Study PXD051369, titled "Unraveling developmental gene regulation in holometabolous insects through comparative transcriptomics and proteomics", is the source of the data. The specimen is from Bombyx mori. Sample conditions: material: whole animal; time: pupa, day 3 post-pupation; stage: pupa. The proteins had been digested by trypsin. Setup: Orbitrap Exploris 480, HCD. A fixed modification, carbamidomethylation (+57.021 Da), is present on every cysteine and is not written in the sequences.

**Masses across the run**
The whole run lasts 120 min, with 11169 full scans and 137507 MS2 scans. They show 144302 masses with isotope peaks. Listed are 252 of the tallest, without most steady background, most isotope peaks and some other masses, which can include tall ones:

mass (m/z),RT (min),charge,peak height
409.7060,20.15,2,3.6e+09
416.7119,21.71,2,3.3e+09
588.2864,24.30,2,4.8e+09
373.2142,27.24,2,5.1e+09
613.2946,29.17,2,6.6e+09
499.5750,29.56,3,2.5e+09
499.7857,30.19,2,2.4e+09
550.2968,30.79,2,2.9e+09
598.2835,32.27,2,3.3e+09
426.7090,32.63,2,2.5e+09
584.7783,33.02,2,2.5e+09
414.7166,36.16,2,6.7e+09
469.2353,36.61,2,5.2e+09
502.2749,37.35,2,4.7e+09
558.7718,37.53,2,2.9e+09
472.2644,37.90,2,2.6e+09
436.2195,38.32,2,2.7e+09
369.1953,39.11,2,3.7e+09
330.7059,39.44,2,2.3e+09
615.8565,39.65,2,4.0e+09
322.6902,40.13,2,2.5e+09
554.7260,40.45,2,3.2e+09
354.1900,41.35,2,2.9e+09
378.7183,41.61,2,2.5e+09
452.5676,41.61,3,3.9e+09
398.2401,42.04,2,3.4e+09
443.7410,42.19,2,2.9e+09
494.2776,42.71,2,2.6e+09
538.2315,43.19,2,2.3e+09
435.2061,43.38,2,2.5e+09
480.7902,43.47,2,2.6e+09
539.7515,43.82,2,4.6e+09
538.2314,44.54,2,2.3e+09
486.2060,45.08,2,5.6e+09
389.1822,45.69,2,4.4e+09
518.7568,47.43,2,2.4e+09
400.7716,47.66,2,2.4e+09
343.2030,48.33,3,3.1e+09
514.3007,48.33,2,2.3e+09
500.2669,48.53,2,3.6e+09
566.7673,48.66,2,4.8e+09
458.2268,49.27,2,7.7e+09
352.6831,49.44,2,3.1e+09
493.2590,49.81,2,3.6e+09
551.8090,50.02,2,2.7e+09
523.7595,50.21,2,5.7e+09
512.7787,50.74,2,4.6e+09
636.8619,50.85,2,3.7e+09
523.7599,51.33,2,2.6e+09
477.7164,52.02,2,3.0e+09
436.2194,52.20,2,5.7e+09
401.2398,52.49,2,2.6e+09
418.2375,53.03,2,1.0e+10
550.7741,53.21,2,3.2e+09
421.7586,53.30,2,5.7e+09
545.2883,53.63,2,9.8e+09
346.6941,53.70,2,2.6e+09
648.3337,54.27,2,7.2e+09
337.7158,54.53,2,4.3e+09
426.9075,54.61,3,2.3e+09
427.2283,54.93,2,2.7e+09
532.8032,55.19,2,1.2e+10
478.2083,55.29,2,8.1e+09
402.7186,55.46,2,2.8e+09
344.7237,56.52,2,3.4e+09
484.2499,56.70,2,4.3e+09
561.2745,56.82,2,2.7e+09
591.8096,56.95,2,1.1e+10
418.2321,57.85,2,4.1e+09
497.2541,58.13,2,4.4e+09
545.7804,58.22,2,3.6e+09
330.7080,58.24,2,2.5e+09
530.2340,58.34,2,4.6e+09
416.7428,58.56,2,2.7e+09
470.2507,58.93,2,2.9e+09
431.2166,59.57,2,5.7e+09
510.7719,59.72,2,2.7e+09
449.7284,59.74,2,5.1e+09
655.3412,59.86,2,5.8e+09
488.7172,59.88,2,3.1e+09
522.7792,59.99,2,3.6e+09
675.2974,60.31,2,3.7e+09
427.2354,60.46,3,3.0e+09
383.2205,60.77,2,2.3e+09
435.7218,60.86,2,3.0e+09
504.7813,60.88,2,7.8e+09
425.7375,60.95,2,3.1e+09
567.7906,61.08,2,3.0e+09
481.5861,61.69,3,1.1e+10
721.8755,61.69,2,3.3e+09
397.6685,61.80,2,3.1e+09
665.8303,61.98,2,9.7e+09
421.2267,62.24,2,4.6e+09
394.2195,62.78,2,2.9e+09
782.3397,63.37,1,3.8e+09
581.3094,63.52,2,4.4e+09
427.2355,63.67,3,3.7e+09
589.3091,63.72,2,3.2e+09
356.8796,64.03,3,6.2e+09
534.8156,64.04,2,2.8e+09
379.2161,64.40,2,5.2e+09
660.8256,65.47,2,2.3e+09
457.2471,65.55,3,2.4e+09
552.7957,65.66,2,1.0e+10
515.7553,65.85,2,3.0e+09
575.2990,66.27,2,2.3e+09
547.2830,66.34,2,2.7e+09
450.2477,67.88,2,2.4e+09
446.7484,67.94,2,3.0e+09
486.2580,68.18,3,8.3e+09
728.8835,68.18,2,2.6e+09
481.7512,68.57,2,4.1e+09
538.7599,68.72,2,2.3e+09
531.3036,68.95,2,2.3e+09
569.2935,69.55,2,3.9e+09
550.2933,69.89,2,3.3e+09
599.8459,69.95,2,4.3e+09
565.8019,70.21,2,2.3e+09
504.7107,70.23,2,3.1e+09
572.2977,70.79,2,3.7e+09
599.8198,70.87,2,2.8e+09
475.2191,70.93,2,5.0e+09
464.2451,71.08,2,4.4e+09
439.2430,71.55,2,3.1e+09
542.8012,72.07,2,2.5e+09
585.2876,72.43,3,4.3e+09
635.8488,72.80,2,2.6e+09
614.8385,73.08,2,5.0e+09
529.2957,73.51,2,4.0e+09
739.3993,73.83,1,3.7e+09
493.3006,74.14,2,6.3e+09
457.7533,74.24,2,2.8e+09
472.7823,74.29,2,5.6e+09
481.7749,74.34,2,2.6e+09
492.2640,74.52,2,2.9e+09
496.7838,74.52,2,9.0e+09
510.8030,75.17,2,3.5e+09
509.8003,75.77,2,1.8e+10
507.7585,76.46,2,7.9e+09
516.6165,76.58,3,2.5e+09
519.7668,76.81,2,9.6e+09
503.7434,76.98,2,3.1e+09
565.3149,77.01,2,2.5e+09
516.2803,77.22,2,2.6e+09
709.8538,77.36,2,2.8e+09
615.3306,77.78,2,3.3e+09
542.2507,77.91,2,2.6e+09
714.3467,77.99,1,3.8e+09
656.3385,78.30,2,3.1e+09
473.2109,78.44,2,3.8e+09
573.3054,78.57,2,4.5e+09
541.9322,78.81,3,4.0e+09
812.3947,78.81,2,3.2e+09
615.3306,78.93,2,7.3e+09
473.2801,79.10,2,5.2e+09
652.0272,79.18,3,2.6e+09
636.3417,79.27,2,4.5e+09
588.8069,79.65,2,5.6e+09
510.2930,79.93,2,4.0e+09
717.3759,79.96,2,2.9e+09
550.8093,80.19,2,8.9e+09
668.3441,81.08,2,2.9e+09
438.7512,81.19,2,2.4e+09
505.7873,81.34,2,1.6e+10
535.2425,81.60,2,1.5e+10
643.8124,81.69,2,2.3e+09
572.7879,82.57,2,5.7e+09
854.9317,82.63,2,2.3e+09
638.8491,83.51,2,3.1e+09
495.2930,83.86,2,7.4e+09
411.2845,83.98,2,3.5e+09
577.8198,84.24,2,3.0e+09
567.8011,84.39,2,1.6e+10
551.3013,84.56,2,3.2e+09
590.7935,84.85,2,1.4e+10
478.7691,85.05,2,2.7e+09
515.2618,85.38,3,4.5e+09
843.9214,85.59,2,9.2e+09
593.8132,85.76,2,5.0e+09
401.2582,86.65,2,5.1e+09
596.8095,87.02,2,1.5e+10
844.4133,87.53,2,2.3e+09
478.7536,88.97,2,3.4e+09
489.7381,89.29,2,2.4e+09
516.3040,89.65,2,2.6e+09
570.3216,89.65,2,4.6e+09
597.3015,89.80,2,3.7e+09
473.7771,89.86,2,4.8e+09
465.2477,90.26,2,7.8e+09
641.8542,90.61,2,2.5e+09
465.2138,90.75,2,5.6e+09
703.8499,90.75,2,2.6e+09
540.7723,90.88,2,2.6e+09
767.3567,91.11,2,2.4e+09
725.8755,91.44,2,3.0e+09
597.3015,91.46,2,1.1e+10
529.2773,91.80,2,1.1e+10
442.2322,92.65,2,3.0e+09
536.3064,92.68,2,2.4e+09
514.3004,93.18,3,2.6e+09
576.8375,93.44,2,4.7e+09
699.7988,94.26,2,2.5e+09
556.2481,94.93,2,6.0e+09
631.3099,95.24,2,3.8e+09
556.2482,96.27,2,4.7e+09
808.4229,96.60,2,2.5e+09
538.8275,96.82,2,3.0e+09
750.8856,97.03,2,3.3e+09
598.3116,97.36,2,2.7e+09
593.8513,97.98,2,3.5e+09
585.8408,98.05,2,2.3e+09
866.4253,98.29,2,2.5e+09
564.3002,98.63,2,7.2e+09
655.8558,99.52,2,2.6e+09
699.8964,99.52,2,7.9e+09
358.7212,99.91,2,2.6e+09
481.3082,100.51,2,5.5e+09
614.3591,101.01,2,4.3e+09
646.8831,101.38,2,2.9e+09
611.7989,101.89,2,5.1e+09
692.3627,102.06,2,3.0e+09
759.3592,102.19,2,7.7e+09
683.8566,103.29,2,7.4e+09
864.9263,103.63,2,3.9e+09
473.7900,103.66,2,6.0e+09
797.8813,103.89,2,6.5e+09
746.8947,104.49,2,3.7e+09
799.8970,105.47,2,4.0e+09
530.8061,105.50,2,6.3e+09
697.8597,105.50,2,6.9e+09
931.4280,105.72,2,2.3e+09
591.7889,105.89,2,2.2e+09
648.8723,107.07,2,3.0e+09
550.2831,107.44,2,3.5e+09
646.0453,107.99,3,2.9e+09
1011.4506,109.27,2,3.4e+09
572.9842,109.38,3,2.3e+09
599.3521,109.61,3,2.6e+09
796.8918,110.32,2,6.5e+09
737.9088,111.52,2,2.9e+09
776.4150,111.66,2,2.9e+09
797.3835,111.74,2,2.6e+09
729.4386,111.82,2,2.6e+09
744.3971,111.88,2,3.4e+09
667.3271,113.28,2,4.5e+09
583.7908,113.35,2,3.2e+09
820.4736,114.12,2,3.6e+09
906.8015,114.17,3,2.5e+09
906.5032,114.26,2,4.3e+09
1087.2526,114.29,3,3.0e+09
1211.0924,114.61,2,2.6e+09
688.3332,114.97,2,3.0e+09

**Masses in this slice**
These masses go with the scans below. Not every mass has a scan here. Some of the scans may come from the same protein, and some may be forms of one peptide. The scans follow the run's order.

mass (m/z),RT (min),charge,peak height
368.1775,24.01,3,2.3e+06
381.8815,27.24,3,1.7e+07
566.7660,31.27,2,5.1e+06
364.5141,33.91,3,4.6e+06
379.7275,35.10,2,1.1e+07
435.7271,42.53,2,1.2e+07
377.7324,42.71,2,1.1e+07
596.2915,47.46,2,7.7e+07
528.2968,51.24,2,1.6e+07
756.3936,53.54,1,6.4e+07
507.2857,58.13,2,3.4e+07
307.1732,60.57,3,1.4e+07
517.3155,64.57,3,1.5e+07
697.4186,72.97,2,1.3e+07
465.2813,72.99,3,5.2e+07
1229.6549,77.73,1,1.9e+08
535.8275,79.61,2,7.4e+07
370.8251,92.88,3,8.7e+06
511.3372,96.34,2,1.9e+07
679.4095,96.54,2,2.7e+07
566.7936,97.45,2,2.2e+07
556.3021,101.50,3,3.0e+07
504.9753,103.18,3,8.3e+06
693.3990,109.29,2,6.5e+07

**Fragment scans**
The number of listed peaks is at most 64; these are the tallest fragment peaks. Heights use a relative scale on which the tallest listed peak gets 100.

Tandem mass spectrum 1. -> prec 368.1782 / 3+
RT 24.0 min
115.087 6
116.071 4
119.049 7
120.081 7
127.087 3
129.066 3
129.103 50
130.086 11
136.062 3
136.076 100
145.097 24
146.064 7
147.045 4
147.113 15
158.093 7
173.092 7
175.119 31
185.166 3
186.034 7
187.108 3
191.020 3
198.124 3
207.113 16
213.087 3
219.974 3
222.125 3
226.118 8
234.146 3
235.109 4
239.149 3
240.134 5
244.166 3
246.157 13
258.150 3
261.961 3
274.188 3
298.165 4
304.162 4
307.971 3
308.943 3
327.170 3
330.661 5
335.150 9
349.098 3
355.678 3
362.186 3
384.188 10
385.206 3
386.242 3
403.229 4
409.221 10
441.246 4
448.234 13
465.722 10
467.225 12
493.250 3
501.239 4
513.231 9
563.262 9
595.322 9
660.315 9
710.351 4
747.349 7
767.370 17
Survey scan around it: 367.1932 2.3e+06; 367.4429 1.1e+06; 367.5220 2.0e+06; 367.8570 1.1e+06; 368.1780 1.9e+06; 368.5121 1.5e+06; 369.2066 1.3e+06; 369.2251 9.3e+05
Best hit: TAYGDKYER [99%]
Source protein: Uncharacterized protein (101743208, A0A8R2DMW9)
Assignments:
175.119 → y1 +R
304.162 → y2 +E
467.225 → y3 +Y
595.322 → y4 +K
298.165 → y4++
710.351 → y5 +D
355.678 → y5++
767.370 → y6 +G
384.188 → y6++
465.722 → y7++ +Y
501.239 → y8++ +A
173.092 → b2 +TA
158.093 → y1-NH3
145.097 → a2
207.113 → int AY-CO
235.109 → int AY
136.076 → Imm-Y

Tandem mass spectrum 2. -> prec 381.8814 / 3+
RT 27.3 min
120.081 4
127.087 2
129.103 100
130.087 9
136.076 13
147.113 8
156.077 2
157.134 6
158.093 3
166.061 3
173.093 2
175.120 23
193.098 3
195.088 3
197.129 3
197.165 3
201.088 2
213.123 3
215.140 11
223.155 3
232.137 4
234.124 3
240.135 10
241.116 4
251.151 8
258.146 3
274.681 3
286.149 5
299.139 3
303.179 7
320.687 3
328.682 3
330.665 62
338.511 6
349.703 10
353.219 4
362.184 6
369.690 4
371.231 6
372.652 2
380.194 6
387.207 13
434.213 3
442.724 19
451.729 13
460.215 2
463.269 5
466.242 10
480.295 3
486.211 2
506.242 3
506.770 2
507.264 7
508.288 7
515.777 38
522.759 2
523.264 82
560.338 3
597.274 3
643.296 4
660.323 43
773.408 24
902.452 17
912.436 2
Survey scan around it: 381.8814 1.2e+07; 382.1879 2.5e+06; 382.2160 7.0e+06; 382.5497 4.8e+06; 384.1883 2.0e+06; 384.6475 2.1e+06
Best hit: LKELHGYQR [99%]
Source protein: Phosphoserine phosphatase (101744557, A0A8R2HN79)
Assignments:
175.120 → y1 +R
303.179 → y2 +Q
466.242 → y3 +Y
523.264 → y4 +G
660.323 → y5 +H
330.665 → y5++
773.408 → y6 +L
387.207 → y6++
902.452 → y7 +E
451.729 → y7++
515.777 → y8++ +K
371.231 → b3 +LKE
158.093 → y1-NH3
286.149 → y2-NH3
506.242 → y4-NH3
643.296 → y5-NH3
442.724 → y7-H2O++
506.770 → y8-H2O++
507.264 → y8-NH3++
353.219 → b3-H2O
195.088 → int HG
223.155 → int LH-CO
240.135 → int KE-H2O
251.151 → int LH
258.146 → int KE
362.184 → int ELH-H2O
380.194 → int ELH
486.211 → int HGYQ
508.288 → int KELH
136.076 → Imm-Y

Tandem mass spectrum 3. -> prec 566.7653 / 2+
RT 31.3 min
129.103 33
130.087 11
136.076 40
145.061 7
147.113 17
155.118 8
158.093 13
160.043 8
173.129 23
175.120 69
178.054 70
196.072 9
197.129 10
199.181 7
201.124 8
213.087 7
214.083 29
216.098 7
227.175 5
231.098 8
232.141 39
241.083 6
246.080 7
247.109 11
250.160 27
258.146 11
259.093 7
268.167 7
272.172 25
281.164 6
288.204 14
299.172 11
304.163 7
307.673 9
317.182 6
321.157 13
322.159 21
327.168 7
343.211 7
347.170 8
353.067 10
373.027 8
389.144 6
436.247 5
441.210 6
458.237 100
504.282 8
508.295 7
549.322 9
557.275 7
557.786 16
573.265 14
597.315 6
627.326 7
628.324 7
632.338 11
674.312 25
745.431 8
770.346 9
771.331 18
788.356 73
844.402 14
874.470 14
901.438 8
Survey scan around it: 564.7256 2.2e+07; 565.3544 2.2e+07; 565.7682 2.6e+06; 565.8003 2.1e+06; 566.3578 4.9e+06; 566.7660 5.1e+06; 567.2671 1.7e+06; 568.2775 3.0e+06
Best hit: GSSINTDPEGR [99%]
Source protein: GOST seven transmembrane domain-containing protein (A0A8R1WLQ2)
Assignments:
175.120 → y1 +R
232.141 → y2 +G
458.237 → y4 +PE
573.265 → y5 +D
674.312 → y6 +T
788.356 → y7 +N
901.438 → y8 +I
145.061 → b2 +GS
158.093 → y1-NH3
770.346 → y7-H2O
771.331 → y7-NH3
214.083 → b3-H2O
327.168 → b4-H2O
441.210 → b5-H2O
173.129 → int SI-CO
201.124 → int SI
213.087 → int DP
216.098 → int NT

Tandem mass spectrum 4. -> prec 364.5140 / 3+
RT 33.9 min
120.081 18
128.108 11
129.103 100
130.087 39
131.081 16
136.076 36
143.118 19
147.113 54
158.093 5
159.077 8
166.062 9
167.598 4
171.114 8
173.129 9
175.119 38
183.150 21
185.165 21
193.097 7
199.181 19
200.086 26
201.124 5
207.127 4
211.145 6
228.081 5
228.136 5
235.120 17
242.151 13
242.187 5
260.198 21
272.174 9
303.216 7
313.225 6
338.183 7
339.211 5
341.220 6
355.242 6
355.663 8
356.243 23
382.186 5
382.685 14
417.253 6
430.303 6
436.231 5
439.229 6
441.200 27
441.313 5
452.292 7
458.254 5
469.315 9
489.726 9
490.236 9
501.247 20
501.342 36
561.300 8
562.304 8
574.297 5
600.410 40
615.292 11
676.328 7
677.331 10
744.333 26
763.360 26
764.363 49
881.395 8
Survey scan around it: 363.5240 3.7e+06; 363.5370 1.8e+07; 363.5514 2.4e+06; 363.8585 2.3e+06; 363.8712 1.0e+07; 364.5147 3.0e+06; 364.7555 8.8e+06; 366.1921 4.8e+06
Best hit: IPHENYYR [99%]
Source protein: Large ribosomal subunit protein uL15m (101742656, A0A8R1WN32)
Assignments:
175.119 → y1 +R
338.183 → y2 +Y
501.247 → y3 +Y
615.292 → y4 +N
744.333 → y5 +E
881.395 → y6 +H
441.200 → y6++
489.726 → y7++ +P
211.145 → b2 +IP
158.093 → y1-NH3
183.150 → a2
136.076 → Imm-Y
Likely interfering peptide: KVAGILK (2+), giving y1 147.113, y2 260.198, y4 430.303, b5 469.315, y5 501.342, y6 600.410

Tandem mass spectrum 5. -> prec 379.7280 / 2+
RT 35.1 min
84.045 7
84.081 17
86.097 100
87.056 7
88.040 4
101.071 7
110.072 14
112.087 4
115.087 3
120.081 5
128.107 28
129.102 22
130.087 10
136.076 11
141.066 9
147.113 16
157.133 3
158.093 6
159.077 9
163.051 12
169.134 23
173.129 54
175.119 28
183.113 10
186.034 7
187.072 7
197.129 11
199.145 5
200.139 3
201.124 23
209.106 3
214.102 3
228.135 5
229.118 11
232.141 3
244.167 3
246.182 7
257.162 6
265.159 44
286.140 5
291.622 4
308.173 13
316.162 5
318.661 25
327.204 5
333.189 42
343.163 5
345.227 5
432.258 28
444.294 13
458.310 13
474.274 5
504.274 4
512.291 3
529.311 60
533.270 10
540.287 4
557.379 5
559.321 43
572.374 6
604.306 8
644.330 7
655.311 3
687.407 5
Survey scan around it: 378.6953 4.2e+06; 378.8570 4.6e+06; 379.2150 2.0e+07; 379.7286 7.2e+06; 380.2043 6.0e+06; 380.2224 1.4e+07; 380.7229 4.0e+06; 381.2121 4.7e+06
Best hit: unknown

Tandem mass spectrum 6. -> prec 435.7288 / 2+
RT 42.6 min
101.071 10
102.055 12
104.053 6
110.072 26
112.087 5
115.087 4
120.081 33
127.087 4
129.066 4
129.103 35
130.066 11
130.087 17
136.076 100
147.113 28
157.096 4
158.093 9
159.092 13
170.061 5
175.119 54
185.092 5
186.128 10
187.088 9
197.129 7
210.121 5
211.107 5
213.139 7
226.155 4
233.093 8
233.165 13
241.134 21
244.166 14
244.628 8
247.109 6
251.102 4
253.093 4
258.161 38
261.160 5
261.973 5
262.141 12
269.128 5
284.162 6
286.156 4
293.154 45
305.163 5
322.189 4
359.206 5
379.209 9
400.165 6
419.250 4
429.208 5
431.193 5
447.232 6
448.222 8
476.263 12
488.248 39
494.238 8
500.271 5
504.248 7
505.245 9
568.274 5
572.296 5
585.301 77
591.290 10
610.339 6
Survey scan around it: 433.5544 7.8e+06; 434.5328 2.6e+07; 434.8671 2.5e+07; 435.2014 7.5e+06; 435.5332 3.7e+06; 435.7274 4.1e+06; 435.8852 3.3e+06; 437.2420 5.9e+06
Best hit: WVPPSER [30%]
Source protein: Major facilitator superfamily (MFS) profile domain-containing protein (A0A8R1WH44), if the peptide is right
Assignments:
175.119 → y1 +R
488.248 → y4 +PSE
244.628 → y4++
585.301 → y5 +P
293.154 → y5++
286.156 → b2 +WV
158.093 → y1-NH3
568.274 → y5-NH3
258.161 → a2
102.055 → Imm-E
112.087 → Imm-R-NH3
159.092 → Imm-W

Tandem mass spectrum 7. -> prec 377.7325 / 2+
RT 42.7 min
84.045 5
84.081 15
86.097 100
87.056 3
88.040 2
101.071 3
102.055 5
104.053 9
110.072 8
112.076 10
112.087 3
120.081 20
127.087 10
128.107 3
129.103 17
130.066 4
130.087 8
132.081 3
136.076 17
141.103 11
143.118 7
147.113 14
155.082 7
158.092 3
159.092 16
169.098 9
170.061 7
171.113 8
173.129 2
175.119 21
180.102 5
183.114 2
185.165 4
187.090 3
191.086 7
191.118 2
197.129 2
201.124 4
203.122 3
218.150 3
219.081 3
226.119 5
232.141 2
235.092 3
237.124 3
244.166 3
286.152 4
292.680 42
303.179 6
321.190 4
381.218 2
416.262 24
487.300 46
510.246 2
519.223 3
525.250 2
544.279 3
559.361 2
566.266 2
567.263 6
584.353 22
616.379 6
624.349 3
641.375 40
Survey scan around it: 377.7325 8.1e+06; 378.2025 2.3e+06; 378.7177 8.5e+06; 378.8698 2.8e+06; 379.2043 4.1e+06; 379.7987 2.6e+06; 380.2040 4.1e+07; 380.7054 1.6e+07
Best hit: LGPALQR [95%]
Source protein: GOST seven transmembrane domain-containing protein (A0A8R1WLQ2)
Assignments:
175.119 → y1 +R
303.179 → y2 +Q
416.262 → y3 +L
487.300 → y4 +A
584.353 → y5 +P
292.680 → y5++
641.375 → y6 +G
321.190 → y6++
171.113 → b2 +LG
158.092 → y1-NH3
286.152 → y2-NH3
624.349 → y6-NH3
143.118 → a2
127.087 → int GP-CO
141.103 → int PA-CO
155.082 → int GP
169.098 → int PA
226.119 → int GPA
84.045 → Imm-Q-NH3
86.097 → Imm-L/I
101.071 → Imm-Q
112.087 → Imm-R-NH3

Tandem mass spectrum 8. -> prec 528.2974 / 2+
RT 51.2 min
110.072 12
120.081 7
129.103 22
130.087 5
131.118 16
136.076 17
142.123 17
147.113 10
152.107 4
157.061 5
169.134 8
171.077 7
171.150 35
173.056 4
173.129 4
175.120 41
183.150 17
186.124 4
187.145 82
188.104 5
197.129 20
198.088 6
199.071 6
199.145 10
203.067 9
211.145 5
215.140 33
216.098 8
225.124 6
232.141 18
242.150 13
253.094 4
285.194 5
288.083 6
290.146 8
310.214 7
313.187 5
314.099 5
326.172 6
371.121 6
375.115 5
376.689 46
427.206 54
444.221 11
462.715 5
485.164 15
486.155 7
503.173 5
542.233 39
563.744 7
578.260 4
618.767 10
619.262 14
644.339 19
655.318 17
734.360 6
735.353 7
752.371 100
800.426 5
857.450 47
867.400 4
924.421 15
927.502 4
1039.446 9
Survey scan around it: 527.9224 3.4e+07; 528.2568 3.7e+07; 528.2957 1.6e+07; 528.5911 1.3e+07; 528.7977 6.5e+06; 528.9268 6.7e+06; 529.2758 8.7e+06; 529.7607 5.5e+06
Best hit: VVGGVTVPDGR [99%]
Source protein: trypsin (A0A8R2M1T6)
Assignments:
175.120 → y1 +R
232.141 → y2 +G
444.221 → y4 +PD
644.339 → y6 +TV
800.426 → y8 +GV
857.450 → y9 +G
199.145 → b2 +VV
313.187 → b4 +GG
171.150 → a2
285.194 → a4
Likely interfering peptide: ITIQSDGDPIDHDR (3+), giving b2 215.140, y2 290.146, y3 427.206, y4 542.233, y5 655.318, y6 752.371, y7 867.400, y8 924.421, y9 1039.446

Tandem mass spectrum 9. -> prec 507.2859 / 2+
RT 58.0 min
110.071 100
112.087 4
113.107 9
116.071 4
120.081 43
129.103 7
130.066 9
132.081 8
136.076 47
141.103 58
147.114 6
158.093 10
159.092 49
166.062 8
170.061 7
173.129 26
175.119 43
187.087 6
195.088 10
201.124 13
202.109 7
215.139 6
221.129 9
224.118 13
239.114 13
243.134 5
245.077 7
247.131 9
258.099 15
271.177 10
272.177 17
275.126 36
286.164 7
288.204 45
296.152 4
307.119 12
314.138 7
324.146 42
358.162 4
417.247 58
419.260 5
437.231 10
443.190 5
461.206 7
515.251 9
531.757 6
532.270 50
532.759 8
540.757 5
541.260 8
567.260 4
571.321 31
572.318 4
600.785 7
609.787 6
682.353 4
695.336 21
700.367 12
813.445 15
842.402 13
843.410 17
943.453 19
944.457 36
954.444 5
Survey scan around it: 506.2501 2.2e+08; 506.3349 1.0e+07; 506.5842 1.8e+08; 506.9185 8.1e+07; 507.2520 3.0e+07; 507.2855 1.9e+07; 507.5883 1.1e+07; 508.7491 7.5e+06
Best hit: SLIEPVAER [90%]
Source protein: Phosphoserine phosphatase (101744557, A0A8R2HN79)
Assignments:
175.119 → y1 +R
571.321 → y5
286.164 → y5++
700.367 → y6 +E
813.445 → y7 +I
201.124 → b2 +SL
158.093 → y1-NH3
682.353 → y6-H2O
173.129 → a2
112.087 → Imm-R-NH3

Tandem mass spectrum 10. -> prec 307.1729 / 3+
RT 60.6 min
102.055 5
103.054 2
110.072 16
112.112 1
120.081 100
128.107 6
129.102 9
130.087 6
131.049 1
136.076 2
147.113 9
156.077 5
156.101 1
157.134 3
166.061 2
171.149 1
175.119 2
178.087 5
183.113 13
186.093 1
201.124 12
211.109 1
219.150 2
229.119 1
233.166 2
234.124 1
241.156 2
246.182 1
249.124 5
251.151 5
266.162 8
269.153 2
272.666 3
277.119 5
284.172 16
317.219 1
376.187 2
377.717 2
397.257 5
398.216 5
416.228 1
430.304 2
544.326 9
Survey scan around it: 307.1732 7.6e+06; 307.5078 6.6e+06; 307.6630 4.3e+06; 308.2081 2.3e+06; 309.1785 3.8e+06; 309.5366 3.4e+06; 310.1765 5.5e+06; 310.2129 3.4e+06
Best hit: FEVFIHK [99%]
Source protein: Ras-related GTP-binding protein C (100379191, A0A8R2DN52)
Assignments:
147.113 → y1 +K
284.172 → y2 +H
397.257 → y3 +I
544.326 → y4 +F
272.666 → y4++
277.119 → b2 +FE
376.187 → b3 +V
129.102 → y1-H2O
130.087 → y1-NH3
266.162 → y2-H2O
377.717 → y6-H2O++
249.124 → a2
201.124 → int EV-CO
211.109 → int EV-H2O
229.119 → int EV
251.151 → int IH
102.055 → Imm-E
110.072 → Imm-H
120.081 → Imm-F

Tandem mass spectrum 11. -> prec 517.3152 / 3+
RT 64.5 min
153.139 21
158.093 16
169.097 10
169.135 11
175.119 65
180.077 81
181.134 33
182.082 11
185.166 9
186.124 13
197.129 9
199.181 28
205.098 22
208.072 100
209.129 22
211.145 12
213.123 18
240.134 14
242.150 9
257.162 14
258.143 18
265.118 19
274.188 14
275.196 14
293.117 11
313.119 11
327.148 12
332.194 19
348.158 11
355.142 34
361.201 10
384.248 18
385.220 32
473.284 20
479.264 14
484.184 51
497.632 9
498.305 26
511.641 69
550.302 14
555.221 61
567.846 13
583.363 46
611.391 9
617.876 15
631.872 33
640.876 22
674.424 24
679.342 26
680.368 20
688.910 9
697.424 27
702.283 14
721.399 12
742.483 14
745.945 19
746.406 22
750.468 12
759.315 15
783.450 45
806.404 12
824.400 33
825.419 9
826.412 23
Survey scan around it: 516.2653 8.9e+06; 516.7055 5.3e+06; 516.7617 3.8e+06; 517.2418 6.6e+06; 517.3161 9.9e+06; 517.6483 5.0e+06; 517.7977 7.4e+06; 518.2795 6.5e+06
Best hit: RLDIIRPNVGQIR [99%]
Source protein: Phosphoserine phosphatase (101744557, A0A8R2HN79)
Assignments:
175.119 → y1 +R
473.284 → y4 +GQI
783.450 → y7 +PNV
583.363 → y10++ +IIR
640.876 → y11++ +D
697.424 → y12++ +L
385.220 → b3 +RLD
498.305 → b4 +I
611.391 → b5 +I
384.248 → b6++ +R
567.846 → b10++
631.872 → b11++ +Q
158.093 → y1-NH3
688.910 → y12-NH3++
750.468 → b6-NH3
511.641 → p-NH3+++

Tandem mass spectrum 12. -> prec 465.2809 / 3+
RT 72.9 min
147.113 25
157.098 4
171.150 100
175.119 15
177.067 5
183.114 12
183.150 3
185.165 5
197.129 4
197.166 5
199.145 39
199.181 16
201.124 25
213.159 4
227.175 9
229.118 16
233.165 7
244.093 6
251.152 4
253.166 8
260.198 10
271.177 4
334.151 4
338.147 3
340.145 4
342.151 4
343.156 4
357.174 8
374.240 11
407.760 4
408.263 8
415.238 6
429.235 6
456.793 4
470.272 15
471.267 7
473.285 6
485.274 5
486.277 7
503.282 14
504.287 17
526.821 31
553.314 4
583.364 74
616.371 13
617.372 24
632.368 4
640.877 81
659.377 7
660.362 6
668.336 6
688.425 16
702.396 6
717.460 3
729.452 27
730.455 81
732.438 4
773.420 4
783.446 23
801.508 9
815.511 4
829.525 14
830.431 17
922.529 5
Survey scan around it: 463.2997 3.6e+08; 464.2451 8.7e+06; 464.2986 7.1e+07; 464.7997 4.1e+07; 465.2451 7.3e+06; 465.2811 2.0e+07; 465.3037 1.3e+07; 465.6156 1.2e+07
Compared with scan 11, the neutral mass is about 156.10 Da lighter. Shared peaks include scan 11's y1, y4, y7, y10++ and y11++. Shifted by that mass: that scan's b3 to 229.118 (b2 here).
Best hit: LDIIRPNVGQIR [99%]
Source protein: Phosphoserine phosphatase (101744557, A0A8R2HN79)
Assignments:
175.119 → y1 +R
473.285 → y4 +GQI
783.446 → y7 +PNV
470.272 → y8++ +R
526.821 → y9++ +I
583.364 → y10++ +I
640.877 → y11++ +D
229.118 → b2 +LD
271.177 → y2-NH3
922.529 → y8-NH3
632.368 → y11-NH3++
201.124 → a2
Likely interfering peptide: VVLIENLK (2+), giving y1 147.113, b2 199.145, y2 260.198, y3 374.240, y4 503.282, y5 616.371, y6 729.452

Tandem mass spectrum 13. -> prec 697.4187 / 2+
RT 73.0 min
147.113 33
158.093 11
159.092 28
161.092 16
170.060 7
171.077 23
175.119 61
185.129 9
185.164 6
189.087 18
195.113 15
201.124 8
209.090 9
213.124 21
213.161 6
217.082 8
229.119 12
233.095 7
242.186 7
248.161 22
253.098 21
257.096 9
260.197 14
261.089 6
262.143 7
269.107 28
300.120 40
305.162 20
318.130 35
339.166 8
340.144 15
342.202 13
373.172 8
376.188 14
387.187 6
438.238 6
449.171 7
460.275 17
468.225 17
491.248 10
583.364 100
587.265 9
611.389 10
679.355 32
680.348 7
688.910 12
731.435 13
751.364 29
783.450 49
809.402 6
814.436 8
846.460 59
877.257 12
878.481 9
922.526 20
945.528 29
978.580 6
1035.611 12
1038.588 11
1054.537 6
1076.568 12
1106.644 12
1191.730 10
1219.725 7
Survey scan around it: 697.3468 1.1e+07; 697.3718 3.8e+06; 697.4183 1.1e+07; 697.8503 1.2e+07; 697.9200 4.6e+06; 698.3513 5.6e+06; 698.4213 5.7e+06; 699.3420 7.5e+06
Same neutral mass as scan 12, at another charge and at about the same time. Shared peaks include that scan's b2, y1, y7 and y10++.
Best hit: LDIIRPNVGQIR [99%]
Source protein: Phosphoserine phosphatase (101744557, A0A8R2HN79)
Assignments:
175.119 → y1 +R
783.450 → y7
583.364 → y10++ +IIR
229.119 → b2 +LD
342.202 → b3 +I
611.389 → b5 +IR
978.580 → b9
1106.644 → b10 +Q
1219.725 → b11 +I
158.093 → y1-NH3
922.526 → y8-NH3
1035.611 → y9-NH3
201.124 → a2
1191.730 → a11
688.910 → p-NH3++

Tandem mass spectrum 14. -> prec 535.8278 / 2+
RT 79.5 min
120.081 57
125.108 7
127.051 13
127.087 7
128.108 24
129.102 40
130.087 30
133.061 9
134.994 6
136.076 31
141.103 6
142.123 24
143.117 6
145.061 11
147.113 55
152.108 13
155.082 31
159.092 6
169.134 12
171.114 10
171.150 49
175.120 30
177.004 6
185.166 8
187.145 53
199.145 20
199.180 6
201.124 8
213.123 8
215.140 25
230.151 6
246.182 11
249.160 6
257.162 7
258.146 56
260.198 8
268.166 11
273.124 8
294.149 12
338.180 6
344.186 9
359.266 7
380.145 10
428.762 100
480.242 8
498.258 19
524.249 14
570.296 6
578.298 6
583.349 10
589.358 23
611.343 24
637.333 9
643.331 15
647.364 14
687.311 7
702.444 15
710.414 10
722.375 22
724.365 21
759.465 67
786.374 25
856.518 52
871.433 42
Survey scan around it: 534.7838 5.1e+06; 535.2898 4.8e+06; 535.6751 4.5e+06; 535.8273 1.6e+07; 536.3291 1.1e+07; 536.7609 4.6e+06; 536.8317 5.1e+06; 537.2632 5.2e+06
Best hit: LTPGITELVK [99%]
Source protein: Phosphoserine phosphatase (101744557, A0A8R2HN79)
Assignments:
147.113 → y1 +K
246.182 → y2 +V
359.266 → y3 +L
589.358 → y5 +TE
702.444 → y6 +I
759.465 → y7 +G
856.518 → y8 +P
428.762 → y8++
215.140 → b2 +LT
583.349 → b6
129.102 → y1-H2O
130.087 → y1-NH3
187.145 → a2
268.166 → int PGI
498.258 → int PGITE
611.343 → int PGITEL

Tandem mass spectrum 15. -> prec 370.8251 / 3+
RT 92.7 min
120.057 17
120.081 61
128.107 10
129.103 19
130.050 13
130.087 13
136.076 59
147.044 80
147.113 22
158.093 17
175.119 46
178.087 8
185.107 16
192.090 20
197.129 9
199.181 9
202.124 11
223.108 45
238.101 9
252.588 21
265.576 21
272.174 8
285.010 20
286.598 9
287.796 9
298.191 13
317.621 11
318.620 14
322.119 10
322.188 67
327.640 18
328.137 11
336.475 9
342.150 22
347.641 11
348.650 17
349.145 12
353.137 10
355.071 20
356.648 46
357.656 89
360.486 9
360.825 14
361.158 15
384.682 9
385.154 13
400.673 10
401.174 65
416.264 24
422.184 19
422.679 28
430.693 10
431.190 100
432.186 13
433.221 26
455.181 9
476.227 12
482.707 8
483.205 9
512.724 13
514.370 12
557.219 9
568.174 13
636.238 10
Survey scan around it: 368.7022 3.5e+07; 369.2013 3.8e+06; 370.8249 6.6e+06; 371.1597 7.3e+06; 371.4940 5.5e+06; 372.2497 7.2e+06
Best hit: no reliable match

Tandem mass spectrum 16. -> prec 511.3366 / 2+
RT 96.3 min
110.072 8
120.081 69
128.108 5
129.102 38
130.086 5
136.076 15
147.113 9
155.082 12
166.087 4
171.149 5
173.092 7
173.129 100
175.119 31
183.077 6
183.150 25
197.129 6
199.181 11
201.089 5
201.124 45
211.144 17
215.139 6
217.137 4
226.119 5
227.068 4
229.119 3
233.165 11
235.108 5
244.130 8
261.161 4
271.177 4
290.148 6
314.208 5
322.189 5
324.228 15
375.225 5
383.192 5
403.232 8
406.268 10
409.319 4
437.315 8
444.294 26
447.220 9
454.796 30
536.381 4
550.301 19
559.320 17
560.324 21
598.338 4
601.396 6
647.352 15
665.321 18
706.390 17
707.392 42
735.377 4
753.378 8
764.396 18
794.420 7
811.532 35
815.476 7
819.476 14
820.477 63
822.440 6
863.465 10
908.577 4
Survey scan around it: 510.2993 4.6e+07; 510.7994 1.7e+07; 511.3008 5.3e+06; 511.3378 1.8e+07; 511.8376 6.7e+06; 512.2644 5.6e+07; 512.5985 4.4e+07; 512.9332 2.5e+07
Best hit: LPPLLIVEK [99%]
Source protein: GOST seven transmembrane domain-containing protein (A0A8R1WLQ2)
Assignments:
147.113 → y1 +K
375.225 → y3 +VE
601.396 → y5 +LI
811.532 → y7 +PL
406.268 → y7++
908.577 → y8 +P
454.796 → y8++
211.144 → b2 +LP
129.102 → y1-H2O
130.086 → y1-NH3
183.150 → a2
Likely interfering peptide: EADIDKVVDFIDR (3+), giving y1 175.119, b2 201.089, y2 290.148, y3 403.232, y4 550.301, y6 764.396, y7 863.465

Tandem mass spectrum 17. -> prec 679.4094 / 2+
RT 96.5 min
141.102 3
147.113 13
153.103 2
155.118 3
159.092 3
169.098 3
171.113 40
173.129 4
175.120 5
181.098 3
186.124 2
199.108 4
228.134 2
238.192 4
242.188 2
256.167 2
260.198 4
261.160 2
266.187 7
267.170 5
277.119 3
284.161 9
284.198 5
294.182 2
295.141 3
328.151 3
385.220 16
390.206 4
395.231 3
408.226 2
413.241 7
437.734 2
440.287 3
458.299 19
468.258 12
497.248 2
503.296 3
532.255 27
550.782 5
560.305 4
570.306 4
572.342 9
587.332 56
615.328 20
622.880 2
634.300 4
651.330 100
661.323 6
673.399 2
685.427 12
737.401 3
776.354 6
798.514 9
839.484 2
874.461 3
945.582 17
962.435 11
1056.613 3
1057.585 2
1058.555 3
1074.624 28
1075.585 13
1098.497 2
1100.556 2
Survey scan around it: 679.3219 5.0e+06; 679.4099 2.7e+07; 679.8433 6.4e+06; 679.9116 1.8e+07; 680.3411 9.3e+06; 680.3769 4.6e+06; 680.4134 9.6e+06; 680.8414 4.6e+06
Best hit: no peptide assigned

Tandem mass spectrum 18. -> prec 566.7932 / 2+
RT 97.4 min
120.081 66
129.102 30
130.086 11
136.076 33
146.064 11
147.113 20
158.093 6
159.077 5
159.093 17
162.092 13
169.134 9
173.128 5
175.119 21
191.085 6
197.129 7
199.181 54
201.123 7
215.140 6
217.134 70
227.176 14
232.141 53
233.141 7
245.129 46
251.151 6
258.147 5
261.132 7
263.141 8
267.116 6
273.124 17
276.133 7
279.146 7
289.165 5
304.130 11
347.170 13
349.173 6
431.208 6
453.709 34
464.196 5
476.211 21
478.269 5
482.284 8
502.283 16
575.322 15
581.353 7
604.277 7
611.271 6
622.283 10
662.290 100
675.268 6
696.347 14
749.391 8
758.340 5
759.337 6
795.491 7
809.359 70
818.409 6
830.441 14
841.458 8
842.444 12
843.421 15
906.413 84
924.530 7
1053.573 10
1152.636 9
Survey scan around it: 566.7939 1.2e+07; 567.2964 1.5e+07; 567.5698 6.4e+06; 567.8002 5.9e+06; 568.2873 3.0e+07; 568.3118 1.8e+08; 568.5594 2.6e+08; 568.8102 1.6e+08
Best hit: LLPFWEDGR [99%]
Source protein: Uncharacterized protein (101743208, A0A8R2DMW9)
Assignments:
175.119 → y1 +R
232.141 → y2 +G
347.170 → y3 +D
476.211 → y4 +E
662.290 → y5 +W
809.359 → y6 +F
906.413 → y7 +P
453.709 → y7++
227.176 → b2 +LL
158.093 → y1-NH3
199.181 → a2
217.134 → int PF-CO
245.129 → int PF
431.208 → int PFW
120.081 → Imm-F
159.093 → Imm-W
Likely interfering peptide: MSATGVVEETLVHIGR (3+), giving y4 482.284, y5 581.353, y8 924.530, y9 1053.573, y10 1152.636

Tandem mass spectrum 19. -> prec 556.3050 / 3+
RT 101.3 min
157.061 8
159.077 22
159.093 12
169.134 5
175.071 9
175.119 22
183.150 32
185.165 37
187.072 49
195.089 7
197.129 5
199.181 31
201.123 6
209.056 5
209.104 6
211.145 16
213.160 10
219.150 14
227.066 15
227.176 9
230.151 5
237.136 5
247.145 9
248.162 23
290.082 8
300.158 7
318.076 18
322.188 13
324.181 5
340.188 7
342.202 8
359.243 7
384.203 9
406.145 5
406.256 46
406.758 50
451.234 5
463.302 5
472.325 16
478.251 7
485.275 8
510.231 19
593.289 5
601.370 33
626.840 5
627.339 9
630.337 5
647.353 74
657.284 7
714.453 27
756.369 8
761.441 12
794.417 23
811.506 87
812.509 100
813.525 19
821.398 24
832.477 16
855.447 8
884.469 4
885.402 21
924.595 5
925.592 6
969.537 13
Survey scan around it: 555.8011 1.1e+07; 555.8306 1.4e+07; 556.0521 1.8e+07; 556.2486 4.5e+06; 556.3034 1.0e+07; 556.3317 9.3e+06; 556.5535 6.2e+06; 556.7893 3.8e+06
Best hit: unassigned
A peptide near this m/z would explain some peaks: GELPLELALR (2+), giving y1 175.119, b2 187.072, b3 300.158, y3 359.243, y4 472.325, y5 601.370, y6 714.453, y7 811.506

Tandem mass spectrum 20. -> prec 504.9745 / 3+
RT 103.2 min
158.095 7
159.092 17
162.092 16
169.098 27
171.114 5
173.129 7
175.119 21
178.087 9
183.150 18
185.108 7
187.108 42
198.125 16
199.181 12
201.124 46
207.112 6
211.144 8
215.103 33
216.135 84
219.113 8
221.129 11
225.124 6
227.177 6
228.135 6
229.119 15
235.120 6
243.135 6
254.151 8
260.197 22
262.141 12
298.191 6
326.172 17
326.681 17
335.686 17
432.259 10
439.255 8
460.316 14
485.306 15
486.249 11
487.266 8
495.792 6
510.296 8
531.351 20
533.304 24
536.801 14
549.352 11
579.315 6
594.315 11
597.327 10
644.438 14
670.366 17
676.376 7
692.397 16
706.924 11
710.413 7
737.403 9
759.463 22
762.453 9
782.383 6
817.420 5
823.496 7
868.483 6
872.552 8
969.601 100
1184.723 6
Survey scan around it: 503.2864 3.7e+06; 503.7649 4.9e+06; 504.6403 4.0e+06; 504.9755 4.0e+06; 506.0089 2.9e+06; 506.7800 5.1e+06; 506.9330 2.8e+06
Best hit: VDISKPIDIASLIK selected as M+1 [99%]
Source protein: Large ribosomal subunit protein uL15m (101742656, A0A8R1WN32)
Assignments:
260.197 → y2 +IK
460.316 → y4 +SL
531.351 → y5 +A
644.438 → y6 +I
759.463 → y7 +D
872.552 → y8 +I
969.601 → y9 +P
485.306 → y9++
549.352 → y10++ +K
1184.723 → y11 +S
706.924 → y13++ +DI
215.103 → b2 +VD
868.483 → b8
187.108 → a2
326.172 → int PID
439.255 → int PIDI
510.296 → int PIDIA
597.327 → int PIDIAS

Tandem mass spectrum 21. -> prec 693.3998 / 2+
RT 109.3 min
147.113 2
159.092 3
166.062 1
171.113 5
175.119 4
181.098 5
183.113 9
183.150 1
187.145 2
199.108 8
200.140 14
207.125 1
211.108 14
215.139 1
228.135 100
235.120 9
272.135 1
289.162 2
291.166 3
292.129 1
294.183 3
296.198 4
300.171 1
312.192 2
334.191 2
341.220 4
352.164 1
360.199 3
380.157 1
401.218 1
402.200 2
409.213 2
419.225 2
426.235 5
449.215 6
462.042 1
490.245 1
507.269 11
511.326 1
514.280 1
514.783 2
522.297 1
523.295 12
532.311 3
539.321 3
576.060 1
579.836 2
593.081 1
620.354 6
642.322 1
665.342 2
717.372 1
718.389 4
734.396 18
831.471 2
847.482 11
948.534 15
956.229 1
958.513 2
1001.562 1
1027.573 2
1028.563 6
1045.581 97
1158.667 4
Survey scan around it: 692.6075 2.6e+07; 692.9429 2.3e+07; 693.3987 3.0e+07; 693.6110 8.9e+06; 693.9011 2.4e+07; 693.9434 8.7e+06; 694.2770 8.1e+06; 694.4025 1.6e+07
Best hit: LNIPTINIFANR [99%]
Source protein: Phosphoserine phosphatase (101744557, A0A8R2HN79)
Assignments:
175.119 → y1 +R
289.162 → y2 +N
360.199 → y3 +A
507.269 → y4 +F
620.354 → y5 +I
734.396 → y6 +N
847.482 → y7 +I
948.534 → y8 +T
1045.581 → y9 +P
523.295 → y9++
1158.667 → y10 +I
579.836 → y10++
228.135 → b2 +LN
341.220 → b3 +I
539.321 → b5 +PT
272.135 → y2-NH3
490.245 → y4-NH3
717.372 → y6-NH3
1027.573 → y9-H2O
1028.563 → y9-NH3
514.783 → y9-NH3++
211.108 → b2-NH3
522.297 → b5-NH3
200.140 → a2
511.326 → a5
171.113 → int PT-CO
181.098 → int PT-H2O
187.145 → int TI-CO
199.108 → int PT
215.139 → int TI
294.183 → int IPT-H2O
312.192 → int IPT
426.235 → int NIPT

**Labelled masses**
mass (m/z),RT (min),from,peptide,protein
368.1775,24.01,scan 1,TAYGDKYER,Uncharacterized protein (A0A8R2DMW9)
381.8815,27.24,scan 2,LKELHGYQR,Phosphoserine phosphatase (A0A8R2HN79)
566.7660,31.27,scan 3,GSSINTDPEGR,GOST seven transmembrane domain-containing protein (A0A8R1WLQ2)
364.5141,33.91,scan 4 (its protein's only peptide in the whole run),IPHENYYR,Large ribosomal subunit protein uL15m (A0A8R1WN32) (rests on one peptide)
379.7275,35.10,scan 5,unlabelled,-
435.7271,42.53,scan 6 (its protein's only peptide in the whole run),WVPPSER (only a guess),"Major facilitator superfamily (MFS) profile domain-containing protein (A0A8R1WH44), if the peptide is right (rests on one peptide)"
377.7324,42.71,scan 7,LGPALQR,GOST seven transmembrane domain-containing protein (A0A8R1WLQ2)
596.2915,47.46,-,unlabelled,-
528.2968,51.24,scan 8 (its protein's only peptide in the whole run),VVGGVTVPDGR,trypsin (A0A8R2M1T6) (rests on one peptide)
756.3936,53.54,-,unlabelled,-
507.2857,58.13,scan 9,SLIEPVAER,Phosphoserine phosphatase (A0A8R2HN79)
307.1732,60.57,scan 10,FEVFIHK,Ras-related GTP-binding protein C (A0A8R2DN52)
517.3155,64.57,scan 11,RLDIIRPNVGQIR,Phosphoserine phosphatase (A0A8R2HN79)
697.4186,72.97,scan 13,LDIIRPNVGQIR,Phosphoserine phosphatase (A0A8R2HN79)
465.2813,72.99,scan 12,LDIIRPNVGQIR,Phosphoserine phosphatase (A0A8R2HN79)
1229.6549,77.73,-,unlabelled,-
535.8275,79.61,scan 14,LTPGITELVK,Phosphoserine phosphatase (A0A8R2HN79)
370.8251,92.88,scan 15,unlabelled,-
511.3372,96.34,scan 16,LPPLLIVEK,GOST seven transmembrane domain-containing protein (A0A8R1WLQ2)
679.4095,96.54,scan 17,unlabelled,-
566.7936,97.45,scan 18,LLPFWEDGR,Uncharacterized protein (A0A8R2DMW9)
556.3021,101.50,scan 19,unlabelled,-
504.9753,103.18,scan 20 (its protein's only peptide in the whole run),VDISKPIDIASLIK selected as M+1,Large ribosomal subunit protein uL15m (A0A8R1WN32) (rests on one peptide)
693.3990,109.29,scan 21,LNIPTINIFANR,Phosphoserine phosphatase (A0A8R2HN79)

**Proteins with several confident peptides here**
- Scans 1 and 18: 2 peptides of Uncharacterized protein (101743208, A0A8R2DMW9). These scans cover residues 129-137 and 146-154 of its 254 residues.
- Scans 2, 9, 11, 12, 13, 14 and 21: 6 peptides of Phosphoserine phosphatase (101744557, A0A8R2HN79). These scans cover residues 98-110, 120-129, 147-167 and 198-206 of its 262 residues.
- Scans 3, 7 and 16: 3 peptides of GOST seven transmembrane domain-containing protein (A0A8R1WLQ2). These scans cover residues 142-150, 288-294 and 464-474 of its 521 residues.
- Scans 4 and 20: 2 peptides of Large ribosomal subunit protein uL15m (101742656, A0A8R1WN32). These scans cover residues 76-83 and 108-121 of its 294 residues.